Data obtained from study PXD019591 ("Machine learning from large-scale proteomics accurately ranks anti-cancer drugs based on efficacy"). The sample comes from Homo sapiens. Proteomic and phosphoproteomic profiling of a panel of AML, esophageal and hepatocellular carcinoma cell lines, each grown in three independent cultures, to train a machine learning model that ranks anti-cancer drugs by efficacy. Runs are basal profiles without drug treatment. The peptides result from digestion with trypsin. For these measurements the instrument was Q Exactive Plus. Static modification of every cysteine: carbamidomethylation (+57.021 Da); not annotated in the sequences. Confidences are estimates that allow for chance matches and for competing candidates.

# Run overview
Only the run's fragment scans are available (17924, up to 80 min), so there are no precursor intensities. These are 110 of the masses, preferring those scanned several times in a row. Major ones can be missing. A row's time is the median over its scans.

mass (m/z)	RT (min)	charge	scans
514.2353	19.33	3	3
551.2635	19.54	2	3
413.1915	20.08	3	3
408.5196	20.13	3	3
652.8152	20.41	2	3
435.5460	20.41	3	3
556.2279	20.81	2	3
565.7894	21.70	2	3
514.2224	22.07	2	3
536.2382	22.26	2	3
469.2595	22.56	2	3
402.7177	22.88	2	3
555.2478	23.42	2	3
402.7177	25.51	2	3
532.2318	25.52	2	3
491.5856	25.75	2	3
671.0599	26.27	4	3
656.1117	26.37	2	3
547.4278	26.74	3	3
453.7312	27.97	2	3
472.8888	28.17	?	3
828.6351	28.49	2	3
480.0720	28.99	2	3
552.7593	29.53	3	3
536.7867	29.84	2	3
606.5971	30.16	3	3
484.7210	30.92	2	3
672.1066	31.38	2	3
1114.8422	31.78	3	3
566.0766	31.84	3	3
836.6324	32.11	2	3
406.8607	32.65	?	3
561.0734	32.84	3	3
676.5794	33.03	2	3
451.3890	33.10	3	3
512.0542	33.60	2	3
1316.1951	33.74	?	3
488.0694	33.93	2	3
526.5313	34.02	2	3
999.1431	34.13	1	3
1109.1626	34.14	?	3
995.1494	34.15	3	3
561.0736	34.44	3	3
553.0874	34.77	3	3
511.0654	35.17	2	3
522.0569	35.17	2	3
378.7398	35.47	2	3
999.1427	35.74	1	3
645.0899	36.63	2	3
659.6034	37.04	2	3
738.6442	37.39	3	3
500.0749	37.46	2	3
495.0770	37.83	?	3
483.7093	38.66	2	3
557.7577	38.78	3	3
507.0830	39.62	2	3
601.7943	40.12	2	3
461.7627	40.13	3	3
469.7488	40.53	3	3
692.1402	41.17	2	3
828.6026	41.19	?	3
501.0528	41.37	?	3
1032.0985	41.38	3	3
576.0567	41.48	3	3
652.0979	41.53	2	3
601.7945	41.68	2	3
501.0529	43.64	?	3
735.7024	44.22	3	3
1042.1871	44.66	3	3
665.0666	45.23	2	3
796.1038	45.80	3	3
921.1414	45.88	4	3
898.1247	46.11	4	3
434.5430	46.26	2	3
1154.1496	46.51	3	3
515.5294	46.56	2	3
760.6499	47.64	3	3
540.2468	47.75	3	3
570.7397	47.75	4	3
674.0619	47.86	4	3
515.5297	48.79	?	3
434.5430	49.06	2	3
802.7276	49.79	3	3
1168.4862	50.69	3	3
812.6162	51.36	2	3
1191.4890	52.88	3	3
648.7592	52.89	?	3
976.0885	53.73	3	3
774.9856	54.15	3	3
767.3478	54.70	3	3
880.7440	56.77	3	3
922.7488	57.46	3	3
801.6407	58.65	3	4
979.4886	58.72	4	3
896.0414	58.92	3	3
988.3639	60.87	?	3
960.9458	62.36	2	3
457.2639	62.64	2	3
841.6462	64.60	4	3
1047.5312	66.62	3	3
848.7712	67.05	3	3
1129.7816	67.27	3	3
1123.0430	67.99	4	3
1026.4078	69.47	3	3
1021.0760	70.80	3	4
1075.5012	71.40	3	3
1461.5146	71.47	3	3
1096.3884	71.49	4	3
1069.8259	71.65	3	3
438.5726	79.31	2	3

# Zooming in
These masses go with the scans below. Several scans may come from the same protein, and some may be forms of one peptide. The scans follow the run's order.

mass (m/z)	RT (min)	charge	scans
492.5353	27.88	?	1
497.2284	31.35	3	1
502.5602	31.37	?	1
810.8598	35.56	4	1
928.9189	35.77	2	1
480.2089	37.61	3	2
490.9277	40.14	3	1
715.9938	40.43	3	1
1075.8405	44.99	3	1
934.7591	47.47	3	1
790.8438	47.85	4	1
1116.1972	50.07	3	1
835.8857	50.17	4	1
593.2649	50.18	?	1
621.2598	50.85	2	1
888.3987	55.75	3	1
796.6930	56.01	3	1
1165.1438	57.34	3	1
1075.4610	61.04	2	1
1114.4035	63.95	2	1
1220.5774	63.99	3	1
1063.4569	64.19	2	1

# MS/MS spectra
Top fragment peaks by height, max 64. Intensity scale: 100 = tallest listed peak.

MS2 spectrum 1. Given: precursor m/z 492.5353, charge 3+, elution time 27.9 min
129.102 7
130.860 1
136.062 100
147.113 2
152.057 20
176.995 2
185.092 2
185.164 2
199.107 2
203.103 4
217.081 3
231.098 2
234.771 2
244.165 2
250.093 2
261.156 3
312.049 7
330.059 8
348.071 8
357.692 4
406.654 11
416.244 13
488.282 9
Candidate sequences:
1. SRS[Phospho]PSS[Phospho]PELNNK (45%)
2. S[Phospho]RSPSS[Phospho]PELNNK (15%)
3. SRSPS[Phospho]S[Phospho]PELNNK (10%)
4. SRS[Phospho]PS[Phospho]SPELNNK (10%)
From: Serine/arginine repetitive matrix protein 2 (SRRM2, Q9UQ35), if the peptide is right
Peak annotations, assuming the first: y1 147.113, y2 261.156, y4 488.282, y6++ 357.692, y1-H2O 129.102

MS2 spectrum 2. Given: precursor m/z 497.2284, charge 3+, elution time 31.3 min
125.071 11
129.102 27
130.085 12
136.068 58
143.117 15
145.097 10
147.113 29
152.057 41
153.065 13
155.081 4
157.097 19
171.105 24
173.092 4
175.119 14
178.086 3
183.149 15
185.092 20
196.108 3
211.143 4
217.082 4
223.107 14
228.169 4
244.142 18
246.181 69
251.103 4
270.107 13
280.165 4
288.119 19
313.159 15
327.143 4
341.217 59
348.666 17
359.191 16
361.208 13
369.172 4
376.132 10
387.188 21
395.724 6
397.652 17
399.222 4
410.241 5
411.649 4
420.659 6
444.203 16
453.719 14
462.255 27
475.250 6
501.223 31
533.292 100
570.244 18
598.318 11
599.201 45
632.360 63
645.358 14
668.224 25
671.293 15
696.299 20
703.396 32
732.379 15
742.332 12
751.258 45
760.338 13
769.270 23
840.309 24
Candidate sequences:
1. RSS[Phospho]MGSTAVATDVK (75%)
2. RS[Phospho]SMGSTAVATDVK (25%)
From: BAR/IMD domain-containing adapter protein 2-like 2 (BAIAP2L2, Q6UXY1)
Peak annotations, assuming the first: y1 147.113, y2 246.181, y3 361.208, y4 462.255, y5 533.292, y6 632.360, y7 703.396, b2 244.142, b5 599.201, y1-H2O 129.102, y1-NH3 130.085, y2-H2O 228.169, b3-H3PO4 313.159, b4-H3PO4 444.203, b5-H3PO4 501.223, b6-H2O 668.224, b7-H2O 769.270, b8-H3PO4 760.338, b8-H2O 840.309, b8-H2O++ 420.659, TA-CO internal 145.097, TA-H2O internal 155.081, TA internal 173.092, TD internal 217.082, ATD-H2O internal 270.107, ATD internal 288.119, STAV internal 359.191, VATD internal 387.188

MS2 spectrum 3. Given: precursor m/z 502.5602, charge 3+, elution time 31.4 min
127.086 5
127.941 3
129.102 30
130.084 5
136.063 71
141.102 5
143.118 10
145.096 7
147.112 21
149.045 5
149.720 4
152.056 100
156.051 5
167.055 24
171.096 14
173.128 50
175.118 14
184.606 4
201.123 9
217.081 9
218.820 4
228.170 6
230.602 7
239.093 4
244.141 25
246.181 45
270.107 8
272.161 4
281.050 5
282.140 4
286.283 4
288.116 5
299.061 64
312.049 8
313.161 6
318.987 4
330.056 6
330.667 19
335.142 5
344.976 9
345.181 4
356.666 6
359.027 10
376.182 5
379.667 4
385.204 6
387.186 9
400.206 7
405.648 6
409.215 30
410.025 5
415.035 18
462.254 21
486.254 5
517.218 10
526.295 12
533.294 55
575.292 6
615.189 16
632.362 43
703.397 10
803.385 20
Candidate sequences:
1. RSS[Phospho]M[Oxidation]GSTAVATDVK (80%)
2. RS[Phospho]SM[Oxidation]GSTAVATDVK (15%)
From: BAR/IMD domain-containing adapter protein 2-like 2 (BAIAP2L2, Q6UXY1)
Peak annotations, assuming the first: y1 147.112, y2 246.181, y4 462.254, y5 533.294, y6 632.362, y7 703.397, b2 244.141, b5 615.189, y1-H2O 129.102, y1-NH3 130.084, y2-H2O 228.170, b3-H3PO4 313.161, b4-H3PO4++ 230.602, b5-H3PO4 517.218, ATD-H2O internal 270.107, TAV internal 272.161, ATD internal 288.116, VATD internal 387.186

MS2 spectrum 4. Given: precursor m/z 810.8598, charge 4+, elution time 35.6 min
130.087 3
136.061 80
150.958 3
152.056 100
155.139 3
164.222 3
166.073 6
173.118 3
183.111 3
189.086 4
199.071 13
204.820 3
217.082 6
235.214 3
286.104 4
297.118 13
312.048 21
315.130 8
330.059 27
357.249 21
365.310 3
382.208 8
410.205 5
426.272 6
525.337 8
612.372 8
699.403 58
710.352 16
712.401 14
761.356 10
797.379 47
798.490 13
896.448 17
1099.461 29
Candidate sequences:
1. EANLQQNEEKNHSDSSTSESEVSSVS[Phospho]PLK (90%)
From: Serine/threonine-protein phosphatase 4 regulatory subunit 2 (PPP4R2, Q9NY27)
Peak annotations: y3 357.249, y6 710.352, y7 797.379, y8 896.448, b3 315.130, y1-NH3 130.087, y4-H3PO4 426.272, y5-H3PO4 525.337, y6-H3PO4 612.372, y7-H3PO4 699.403, b3-H2O 297.118, b4-H2O 410.205, b20-H2O++ 1099.461, ST internal 189.086, SE-H2O internal 199.071, SE internal 217.082

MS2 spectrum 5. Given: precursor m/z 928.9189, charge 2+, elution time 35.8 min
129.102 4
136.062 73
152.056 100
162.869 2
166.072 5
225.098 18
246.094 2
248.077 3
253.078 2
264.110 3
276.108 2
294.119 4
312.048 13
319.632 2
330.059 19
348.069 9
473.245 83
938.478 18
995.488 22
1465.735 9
Candidate sequences:
1. SHS[Phospho]QASLAGPGPVDPSNR (75%)
2. S[Phospho]HSQASLAGPGPVDPSNR (10%)
3. SHSQAS[Phospho]LAGPGPVDPSNR (5%)
From: Cingulin (CGN, Q9P2M7)
Peak annotations, assuming the first: y4 473.245, y10 995.488, y15 1465.735, b2 225.098, b3-H3PO4 294.119

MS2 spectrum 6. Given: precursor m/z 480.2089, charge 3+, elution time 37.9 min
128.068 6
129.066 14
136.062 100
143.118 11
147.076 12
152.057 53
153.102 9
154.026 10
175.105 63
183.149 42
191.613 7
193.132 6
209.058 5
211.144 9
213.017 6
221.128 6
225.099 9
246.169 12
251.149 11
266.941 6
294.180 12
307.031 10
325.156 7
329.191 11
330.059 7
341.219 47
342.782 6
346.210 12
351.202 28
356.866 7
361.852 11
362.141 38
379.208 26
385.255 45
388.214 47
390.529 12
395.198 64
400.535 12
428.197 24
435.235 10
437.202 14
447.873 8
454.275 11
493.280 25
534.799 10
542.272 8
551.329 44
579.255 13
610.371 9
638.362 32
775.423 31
Candidate sequences:
1. SST[Phospho]PLHSPS[Phospho]PIR (45%)
2. S[Phospho]STPLHSPS[Phospho]PIR (30%)
3. SS[Phospho]TPLHSPS[Phospho]PIR (20%)
From: BAG family molecular chaperone regulator 3 (BAG3, O95817)
Peak annotations, assuming the first: y3 385.255, y3++ 193.132, y5++ 325.156, y7++ 437.202, y9++ 542.272, y9+++ 361.852, y4-H3PO4 454.275, y5-H3PO4 551.329, y6-H3PO4 638.362, y7-H3PO4 775.423, y7-H3PO4++ 388.214, y7-H2O++ 428.197, y9-H3PO4++ 493.280, b8-H3PO4++ 395.198, a2 147.076, PLHS internal 435.235

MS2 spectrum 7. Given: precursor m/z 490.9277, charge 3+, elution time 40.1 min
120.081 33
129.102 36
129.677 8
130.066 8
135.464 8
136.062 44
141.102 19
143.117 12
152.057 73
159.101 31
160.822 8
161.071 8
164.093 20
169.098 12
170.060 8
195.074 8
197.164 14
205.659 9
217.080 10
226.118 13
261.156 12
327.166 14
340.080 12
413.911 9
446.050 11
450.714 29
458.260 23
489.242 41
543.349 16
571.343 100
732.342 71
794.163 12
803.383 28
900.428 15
Candidate sequences:
1. KSELLPAGWNNNK (99%)
From: Proteasome inhibitor PI31 subunit (PSMF1, Q92530)
Peak annotations: y2 261.156, y4 489.242, y6 732.342, y7 803.383, y8 900.428, y8++ 450.714, b4 458.260, b5 571.343, y1-H2O 129.102, b3-H2O 327.166, a5 543.349, PA-CO internal 141.102, PA internal 169.098, SE internal 217.080, PAG internal 226.118

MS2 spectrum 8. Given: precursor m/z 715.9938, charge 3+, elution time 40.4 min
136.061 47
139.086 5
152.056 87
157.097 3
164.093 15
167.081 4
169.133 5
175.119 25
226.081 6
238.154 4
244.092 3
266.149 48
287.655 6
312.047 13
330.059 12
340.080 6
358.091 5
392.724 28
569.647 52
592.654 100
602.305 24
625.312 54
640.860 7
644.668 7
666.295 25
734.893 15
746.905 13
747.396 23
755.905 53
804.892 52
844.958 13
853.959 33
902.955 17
Candidate sequences:
1. SSS[Phospho]PVTELASRS[Phospho]PIRQDR (55%)
2. S[Phospho]SSPVTELASRS[Phospho]PIRQDR (15%)
3. SSS[Phospho]PVTELAS[Phospho]RSPIRQDR (10%)
4. SS[Phospho]SPVTELASRS[Phospho]PIRQDR (5%)
From: Serine/arginine repetitive matrix protein 2 (SRRM2, Q9UQ35)
Peak annotations, assuming the first: y1 175.119, y4++ 287.655, y6++ 392.724, y13++ 804.892, y15++ 902.955, y15+++ 602.305, y11-H3PO4++ 640.860, y13-H3PO4++ 755.905, y15-H3PO4++ 853.959, b3-H3PO4 244.092

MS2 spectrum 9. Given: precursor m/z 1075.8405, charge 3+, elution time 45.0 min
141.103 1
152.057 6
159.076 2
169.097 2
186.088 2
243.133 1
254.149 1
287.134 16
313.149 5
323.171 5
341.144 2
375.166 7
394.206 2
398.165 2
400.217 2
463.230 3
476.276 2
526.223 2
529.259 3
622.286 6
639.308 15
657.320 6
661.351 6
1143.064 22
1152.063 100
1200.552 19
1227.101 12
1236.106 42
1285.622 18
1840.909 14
Candidate sequences:
1. TGQLEGAPAPGPAAS[Phospho]PQTLDHSGATATGGASELK (60%)
2. TGQLEGAPAPGPAASPQTLDHS[Phospho]GATATGGASELK (10%)
3. TGQLEGAPAPGPAASPQTLDHSGAT[Phospho]ATGGASELK (10%)
4. TGQLEGAPAPGPAASPQTLDHSGATAT[Phospho]GGASELK (5%)
From: Hepatocyte nuclear factor 3-alpha (FOXA1, P55317)
Peak annotations, assuming the first: y4 476.276, y7 661.351, y19 1840.909, b2 159.076, b3 287.134, b4 400.217, b5 529.259, b7 657.320, y25-H3PO4++ 1152.063, y27-H3PO4++ 1236.106, b7-H2O 639.308, AP-CO internal 141.103, AP internal 169.097, GQ internal 186.088, LE internal 243.133, PAPG internal 323.171, PGPAA internal 394.206

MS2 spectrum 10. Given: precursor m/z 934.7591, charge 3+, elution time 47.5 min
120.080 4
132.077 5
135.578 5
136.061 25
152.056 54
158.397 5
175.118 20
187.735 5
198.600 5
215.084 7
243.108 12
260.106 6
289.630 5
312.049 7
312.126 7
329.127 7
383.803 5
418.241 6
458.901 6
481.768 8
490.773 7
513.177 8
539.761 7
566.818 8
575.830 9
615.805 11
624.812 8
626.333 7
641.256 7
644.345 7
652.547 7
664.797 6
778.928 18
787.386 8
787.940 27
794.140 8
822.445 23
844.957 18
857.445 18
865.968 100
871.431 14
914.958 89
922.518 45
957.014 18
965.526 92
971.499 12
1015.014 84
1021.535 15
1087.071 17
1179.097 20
Candidate sequences:
1. AGMSSNQSISS[Phospho]PVLDAVPRT[Phospho]PSRER (75%)
2. AGMSSNQSISS[Phospho]PVLDAVPRTPS[Phospho]RER (15%)
From: Serine/arginine repetitive matrix protein 2 (SRRM2, Q9UQ35)
Peak annotations, assuming the first: y1 175.118, y5 644.345, y8++ 539.761, y10++ 624.812, b3 260.106, y5-H2O 626.333, y8-H3PO4++ 490.773, y10-H3PO4++ 575.830, y10-H2O++ 615.805, y14-H3PO4++ 787.940, y15-H3PO4++ 871.431, y16-H3PO4++ 914.958, y17-H3PO4++ 971.499, y18-H3PO4++ 1015.014, b4-H2O 329.127

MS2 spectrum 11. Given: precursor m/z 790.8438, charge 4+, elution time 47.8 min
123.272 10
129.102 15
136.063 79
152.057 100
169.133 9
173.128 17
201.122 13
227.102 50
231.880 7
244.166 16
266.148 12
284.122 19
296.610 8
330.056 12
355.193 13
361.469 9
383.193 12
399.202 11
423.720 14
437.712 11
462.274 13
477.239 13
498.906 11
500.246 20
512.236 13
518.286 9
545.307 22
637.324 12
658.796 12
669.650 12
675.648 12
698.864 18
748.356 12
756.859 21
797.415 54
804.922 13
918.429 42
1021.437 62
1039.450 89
Candidate sequences:
1. SLGYHGSSYSPEGVEPVS[Phospho]PVSS[Phospho]PSLTHDK (70%)
2. SLGYHGSSYSPEGVEPVS[Phospho]PVS[Phospho]SPSLTHDK (15%)
From: Nuclear receptor corepressor 2 (NCOR2, Q9Y618)
Peak annotations, assuming the first: y3 399.202, y4 500.246, y7 797.415, b2 201.122, b10 1039.450, y1-H2O 129.102, y9-H3PO4++ 477.239, y12-H3PO4++ 658.796, y14-H3PO4++ 756.859, b10-H2O 1021.437, a2 173.128, PEG internal 284.122, PEGV internal 383.193, PEGVE internal 512.236

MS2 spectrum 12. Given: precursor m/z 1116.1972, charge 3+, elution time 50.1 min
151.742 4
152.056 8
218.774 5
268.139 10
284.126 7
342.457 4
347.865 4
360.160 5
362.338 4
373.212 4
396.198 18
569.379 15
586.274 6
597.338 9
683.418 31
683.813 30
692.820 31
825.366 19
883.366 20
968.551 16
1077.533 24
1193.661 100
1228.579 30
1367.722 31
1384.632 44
Candidate sequences:
1. [Gln->pyro-Glu]-QRQPPGTQQSHSS[Phospho]PGEITSSPQGLDNPALLR (70%)
2. [Gln->pyro-Glu]-QRQPPGTQQSHS[Phospho]SPGEITSSPQGLDNPALLR (15%)
From: Protein DDI1 homolog 2 (DDI2, Q5TDH0)
Peak annotations, assuming the first: y5 569.379, y6 683.418, y9 968.551, y11 1193.661, y11++ 597.338, y13 1367.722, b2 268.139, b3 396.198, b11 1228.579, b16++ 883.366, b13-H3PO4 1384.632, b13-H3PO4++ 692.820, PGE internal 284.126

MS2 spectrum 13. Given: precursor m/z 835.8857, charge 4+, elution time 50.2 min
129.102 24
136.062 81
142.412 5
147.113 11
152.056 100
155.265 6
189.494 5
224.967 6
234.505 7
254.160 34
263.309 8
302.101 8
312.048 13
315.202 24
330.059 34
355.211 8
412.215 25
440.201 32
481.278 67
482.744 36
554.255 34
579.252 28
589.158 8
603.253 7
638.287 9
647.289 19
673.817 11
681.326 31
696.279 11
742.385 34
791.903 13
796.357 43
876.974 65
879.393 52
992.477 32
Candidate sequences:
1. RPTPNDDT[Phospho]LDEGVGLVHSNIATEHIPS[Phospho]PAK (90%)
From: Hydroxymethylglutaryl-CoA synthase, cytoplasmic (HMGCS1, Q01581)
Peak annotations: y1 147.113, y3 315.202, y5 579.252, b2 254.160, b3 355.211, b6 681.326, b7 796.357, b10++ 603.253, b12++ 696.279, y1-H2O 129.102, y5-H3PO4 481.278, y14-H3PO4++ 742.385, y17-H3PO4++ 876.974, b8-H3PO4 879.393, b8-H3PO4++ 440.201, b9-H3PO4 992.477, b10-H3PO4++ 554.255, b12-H3PO4++ 647.289

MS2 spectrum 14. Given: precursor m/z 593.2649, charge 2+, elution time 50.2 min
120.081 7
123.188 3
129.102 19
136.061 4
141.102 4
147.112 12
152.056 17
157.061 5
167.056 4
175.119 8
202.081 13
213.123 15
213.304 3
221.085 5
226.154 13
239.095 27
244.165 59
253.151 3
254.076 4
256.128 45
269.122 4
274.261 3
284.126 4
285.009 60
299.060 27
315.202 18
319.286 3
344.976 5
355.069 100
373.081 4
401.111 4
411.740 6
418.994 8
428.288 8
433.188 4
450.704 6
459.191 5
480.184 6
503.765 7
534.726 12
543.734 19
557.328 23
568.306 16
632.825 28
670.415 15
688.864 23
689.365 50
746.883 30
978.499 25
Candidate sequences:
1. SNS[Phospho]M[Oxidation]LELAPK (95%)
From: Cingulin (CGN, Q9P2M7)
Peak annotations: y1 147.112, y2 244.165, y3 315.202, y4 428.288, y5 557.328, y6 670.415, b2 202.081, y1-H2O 129.102, y2-H2O 226.154

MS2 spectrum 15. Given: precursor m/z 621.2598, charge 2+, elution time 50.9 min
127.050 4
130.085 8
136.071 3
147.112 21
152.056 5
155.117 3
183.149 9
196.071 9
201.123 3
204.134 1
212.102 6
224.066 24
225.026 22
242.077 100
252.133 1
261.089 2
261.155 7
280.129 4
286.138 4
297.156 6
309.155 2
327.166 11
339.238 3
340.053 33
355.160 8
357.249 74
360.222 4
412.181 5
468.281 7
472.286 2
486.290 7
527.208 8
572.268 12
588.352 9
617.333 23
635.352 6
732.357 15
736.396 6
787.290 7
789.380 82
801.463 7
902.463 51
Candidate sequences:
1. S[Phospho]GDLGDMEPLK (99%)
From: Catenin delta-1 (CTNND1, O60716)
Peak annotations: y1 147.112, y3 357.249, y4 486.290, y5 617.333, y6 732.357, y7 789.380, y8 902.463, b2 225.026, b3 340.053, y1-NH3 130.085, y3-H2O 339.238, y4-H2O 468.281, b2-H3PO4 127.050, b3-H3PO4 242.077, b4-H3PO4 355.160, b5-H3PO4 412.181, b6-H3PO4 527.208, b8-H3PO4 787.290, precursor-H3PO4++ 572.268, ME internal 261.089, GDL internal 286.138

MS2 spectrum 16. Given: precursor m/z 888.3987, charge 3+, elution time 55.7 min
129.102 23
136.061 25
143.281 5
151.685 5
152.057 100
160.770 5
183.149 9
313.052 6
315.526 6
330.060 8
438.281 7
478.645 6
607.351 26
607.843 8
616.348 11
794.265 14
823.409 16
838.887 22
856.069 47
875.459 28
Candidate sequences:
1. T[Phospho]LDRS[Phospho]GDLGDMEPLKGTTPLMQK (60%)
From: a variant or close relative of Catenin delta-1 (CTNND1, O60716), if the peptide is right
Peak annotations: y5 616.348, y8 875.459, y11++ 607.351, y15++ 823.409, y1-H2O 129.102

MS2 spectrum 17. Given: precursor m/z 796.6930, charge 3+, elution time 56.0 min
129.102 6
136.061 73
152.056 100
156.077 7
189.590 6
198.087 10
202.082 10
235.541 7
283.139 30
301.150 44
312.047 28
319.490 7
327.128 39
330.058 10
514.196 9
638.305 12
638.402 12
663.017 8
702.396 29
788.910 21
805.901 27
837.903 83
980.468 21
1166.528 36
Candidate sequences:
1. NSVLSDPGLDS[Phospho]PRTS[Phospho]PVIM[Oxidation]AR (40%)
2. NSVLSDPGLDSPRT[Phospho]S[Phospho]PVIM[Oxidation]AR (15%)
3. NSVLSDPGLDS[Phospho]PRT[Phospho]SPVIM[Oxidation]AR (5%)
From: Rho guanine nucleotide exchange factor 11 (ARHGEF11, O15085), if the peptide is right
Peak annotations, assuming the first: y6 702.396, b2 202.082, b3 301.150, y6-CH4SO 638.402, y15-H3PO4++ 837.903, b3-H2O 283.139, b10-H2O 980.468

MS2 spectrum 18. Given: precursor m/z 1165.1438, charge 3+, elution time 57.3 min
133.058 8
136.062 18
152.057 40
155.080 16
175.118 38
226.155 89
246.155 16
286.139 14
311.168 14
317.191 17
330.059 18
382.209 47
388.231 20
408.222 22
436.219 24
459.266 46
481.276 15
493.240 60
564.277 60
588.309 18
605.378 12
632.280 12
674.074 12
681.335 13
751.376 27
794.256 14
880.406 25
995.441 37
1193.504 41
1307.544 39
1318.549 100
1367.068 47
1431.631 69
Candidate sequences:
1. [Gln->pyro-Glu]-QAPGVGAVGGGS[Phospho]PEREEVGAGYNS[Phospho]EDEYEAAAAR (90%)
From: OTU domain-containing protein 5 (OTUD5, Q96G74)
Peak annotations: y1 175.118, y2 246.155, y3 317.191, y4 388.231, y5 459.266, y6 588.309, y7 751.376, y8 880.406, y9 995.441, b5 436.219, b6 493.240, b7 564.277, y11-H3PO4 1193.504, y12-H3PO4 1307.544, y26-H3PO4++ 1367.068, a2 155.080, a5 408.222, EVG internal 286.139, PGVG internal 311.168, PGVGA internal 382.209, PGVGAV internal 481.276

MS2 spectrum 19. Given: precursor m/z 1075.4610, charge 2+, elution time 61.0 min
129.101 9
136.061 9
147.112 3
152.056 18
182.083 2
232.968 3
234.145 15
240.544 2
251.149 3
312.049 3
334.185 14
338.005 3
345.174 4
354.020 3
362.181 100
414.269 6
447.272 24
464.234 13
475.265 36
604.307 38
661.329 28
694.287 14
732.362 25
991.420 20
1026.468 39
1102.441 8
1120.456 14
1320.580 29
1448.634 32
Candidate sequences:
1. [Gln->pyro-Glu]-QLHLEGASLELS[Phospho]DDDTESK (95%)
2. [Gln->pyro-Glu]-QLHLEGAS[Phospho]LELSDDDTESK (5%)
From: Myosin-10 (MYH10, P35580)
Peak annotations, assuming the first: y1 147.112, y2 234.145, y4 464.234, y6 694.287, b3 362.181, b4 475.265, b5 604.307, b6 661.329, b7 732.362, y1-H2O 129.101, y3-H2O 345.174, y9-H3PO4 991.420, y10-H3PO4 1120.456, y12-H3PO4 1320.580, y14-H3PO4 1448.634, a3 334.185, a4 447.272, precursor-H3PO4++ 1026.468, LH internal 251.149

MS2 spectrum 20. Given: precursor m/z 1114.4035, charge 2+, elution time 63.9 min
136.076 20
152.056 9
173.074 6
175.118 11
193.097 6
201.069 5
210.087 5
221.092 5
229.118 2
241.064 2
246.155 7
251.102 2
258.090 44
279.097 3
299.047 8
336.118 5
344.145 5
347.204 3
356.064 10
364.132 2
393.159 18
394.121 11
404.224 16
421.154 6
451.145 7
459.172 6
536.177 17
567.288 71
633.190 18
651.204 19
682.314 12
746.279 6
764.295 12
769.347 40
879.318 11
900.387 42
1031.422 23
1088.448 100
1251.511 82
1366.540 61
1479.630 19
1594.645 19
Candidate sequences:
1. S[Phospho]MGYDDLDYGMMSDYGTAR (99%)
From: Catenin delta-1 (CTNND1, O60716)
Peak annotations: y1 175.118, y2 246.155, y3 347.204, y4 404.224, y5 567.288, y6 682.314, y7 769.347, y8 900.387, y9 1031.422, y10 1088.448, y11 1251.511, y12 1366.540, y13 1479.630, y14 1594.645, b2 299.047, b3 356.064, b2-H3PO4 201.069, b3-H3PO4 258.090, b4-H3PO4 421.154, b5-H3PO4 536.177, b6-H3PO4 651.204, b7-H3PO4 764.295, b8-H3PO4 879.318, GY-CO internal 193.097, GY internal 221.092, DL internal 229.118, YD-CO internal 251.102, YD internal 279.097, GYD internal 336.118, DDL internal 344.145, YDD internal 394.121, GYDD internal 451.145, DDLD internal 459.172, imm(Y) 136.076

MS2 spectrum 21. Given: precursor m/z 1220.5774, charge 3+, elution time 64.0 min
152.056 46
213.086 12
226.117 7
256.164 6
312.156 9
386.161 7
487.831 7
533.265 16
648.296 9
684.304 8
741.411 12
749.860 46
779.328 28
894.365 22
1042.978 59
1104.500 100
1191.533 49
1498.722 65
Candidate sequences:
1. LAALKDEPQTVPDVPSFGES[Phospho]PPLSPIDMDTQER (50%)
2. LAALKDEPQTVPDVPS[Phospho]FGESPPLSPIDMDTQER (30%)
3. LAALKDEPQT[Phospho]VPDVPSFGESPPLSPIDMDTQER (5%)
From: Transcription factor JunD (JUND, P17535)
Peak annotations, assuming the first: y4 533.265, y5 648.296, y6 779.328, y7 894.365, y9 1104.500, y10 1191.533, y13 1498.722, y13++ 749.860, b3 256.164, b7 741.411, y19-H3PO4++ 1042.978, PD internal 213.086, PQ internal 226.117, VPD internal 312.156

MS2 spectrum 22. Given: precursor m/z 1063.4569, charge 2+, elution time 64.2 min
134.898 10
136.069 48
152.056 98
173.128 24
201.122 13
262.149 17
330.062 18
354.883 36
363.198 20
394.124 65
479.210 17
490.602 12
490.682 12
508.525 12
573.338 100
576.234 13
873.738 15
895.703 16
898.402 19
Candidate sequences:
1. SIYDDISS[Phospho]PGLGST[Phospho]PLTSR (45%)
2. SIYDDIS[Phospho]SPGLGST[Phospho]PLTSR (20%)
3. SIYDDISS[Phospho]PGLGS[Phospho]TPLTSR (10%)
4. SIYDDIS[Phospho]SPGLGS[Phospho]TPLTSR (5%)
From: Nucleoporin NUP35 (NUP35, Q8NFH5)
Peak annotations, assuming the first: y2 262.149, y3 363.198, y5 573.338, y8 898.402, b2 201.122, b4 479.210, b5-H2O 576.234, a2 173.128, YDD internal 394.124

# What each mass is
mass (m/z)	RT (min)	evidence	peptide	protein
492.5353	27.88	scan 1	SRS[Phospho]PSS[Phospho]PELNNK (only a guess)	SRRM2, if the peptide is right
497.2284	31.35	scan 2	RSS[Phospho]MGSTAVATDVK (site uncertain)	BAIAP2L2
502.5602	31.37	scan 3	RSS[Phospho]M[Oxidation]GSTAVATDVK (site uncertain)	BAIAP2L2
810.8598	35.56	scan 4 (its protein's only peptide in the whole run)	EANLQQNEEKNHSDSSTSESEVSSVS[Phospho]PLK	PPP4R2 (rests on one peptide)
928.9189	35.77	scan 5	SHS[Phospho]QASLAGPGPVDPSNR (site uncertain)	CGN
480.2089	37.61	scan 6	SST[Phospho]PLHSPS[Phospho]PIR (site uncertain)	BAG3
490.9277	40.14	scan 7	KSELLPAGWNNNK	PSMF1
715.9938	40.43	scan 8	SSS[Phospho]PVTELASRS[Phospho]PIRQDR (site uncertain)	SRRM2
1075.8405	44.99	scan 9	TGQLEGAPAPGPAAS[Phospho]PQTLDHSGATATGGASELK (site uncertain)	FOXA1
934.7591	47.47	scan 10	AGMSSNQSISS[Phospho]PVLDAVPRT[Phospho]PSRER (site uncertain)	SRRM2
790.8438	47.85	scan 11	SLGYHGSSYSPEGVEPVS[Phospho]PVSS[Phospho]PSLTHDK (site uncertain)	NCOR2
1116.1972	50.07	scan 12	[Gln->pyro-Glu]-QRQPPGTQQSHSS[Phospho]PGEITSSPQGLDNPALLR (site uncertain)	DDI2
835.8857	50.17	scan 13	RPTPNDDT[Phospho]LDEGVGLVHSNIATEHIPS[Phospho]PAK	HMGCS1
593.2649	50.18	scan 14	SNS[Phospho]M[Oxidation]LELAPK	CGN
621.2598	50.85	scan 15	S[Phospho]GDLGDMEPLK	CTNND1
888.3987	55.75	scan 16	T[Phospho]LDRS[Phospho]GDLGDMEPLKGTTPLMQK (uncertain)	a variant or close relative of CTNND1, if the peptide is right
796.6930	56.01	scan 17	NSVLSDPGLDS[Phospho]PRTS[Phospho]PVIM[Oxidation]AR (only a guess)	ARHGEF11, if the peptide is right
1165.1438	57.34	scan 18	[Gln->pyro-Glu]-QAPGVGAVGGGS[Phospho]PEREEVGAGYNS[Phospho]EDEYEAAAAR	OTUD5
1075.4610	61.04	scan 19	[Gln->pyro-Glu]-QLHLEGASLELS[Phospho]DDDTESK (site uncertain)	MYH10
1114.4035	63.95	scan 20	S[Phospho]MGYDDLDYGMMSDYGTAR	CTNND1
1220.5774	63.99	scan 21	LAALKDEPQTVPDVPSFGES[Phospho]PPLSPIDMDTQER (site uncertain)	JUND
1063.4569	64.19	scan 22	SIYDDISS[Phospho]PGLGST[Phospho]PLTSR (site uncertain)	NUP35

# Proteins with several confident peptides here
- Scans 5 and 14: 2 peptides of Cingulin (CGN, Q9P2M7). These scans cover residues 135-162 of its 1203 residues.
- Scans 8 and 10: 2 peptides of Serine/arginine repetitive matrix protein 2 (SRRM2, Q9UQ35). These scans cover residues 1101-1118 and 1394-1418 of its 2752 residues. Scan 1 may belong here too.
- Scans 15 and 20: 2 peptides of Catenin delta-1 (CTNND1, O60716). These scans cover residues 288-306 and 920-930 of its 968 residues. Scan 16 may belong here too.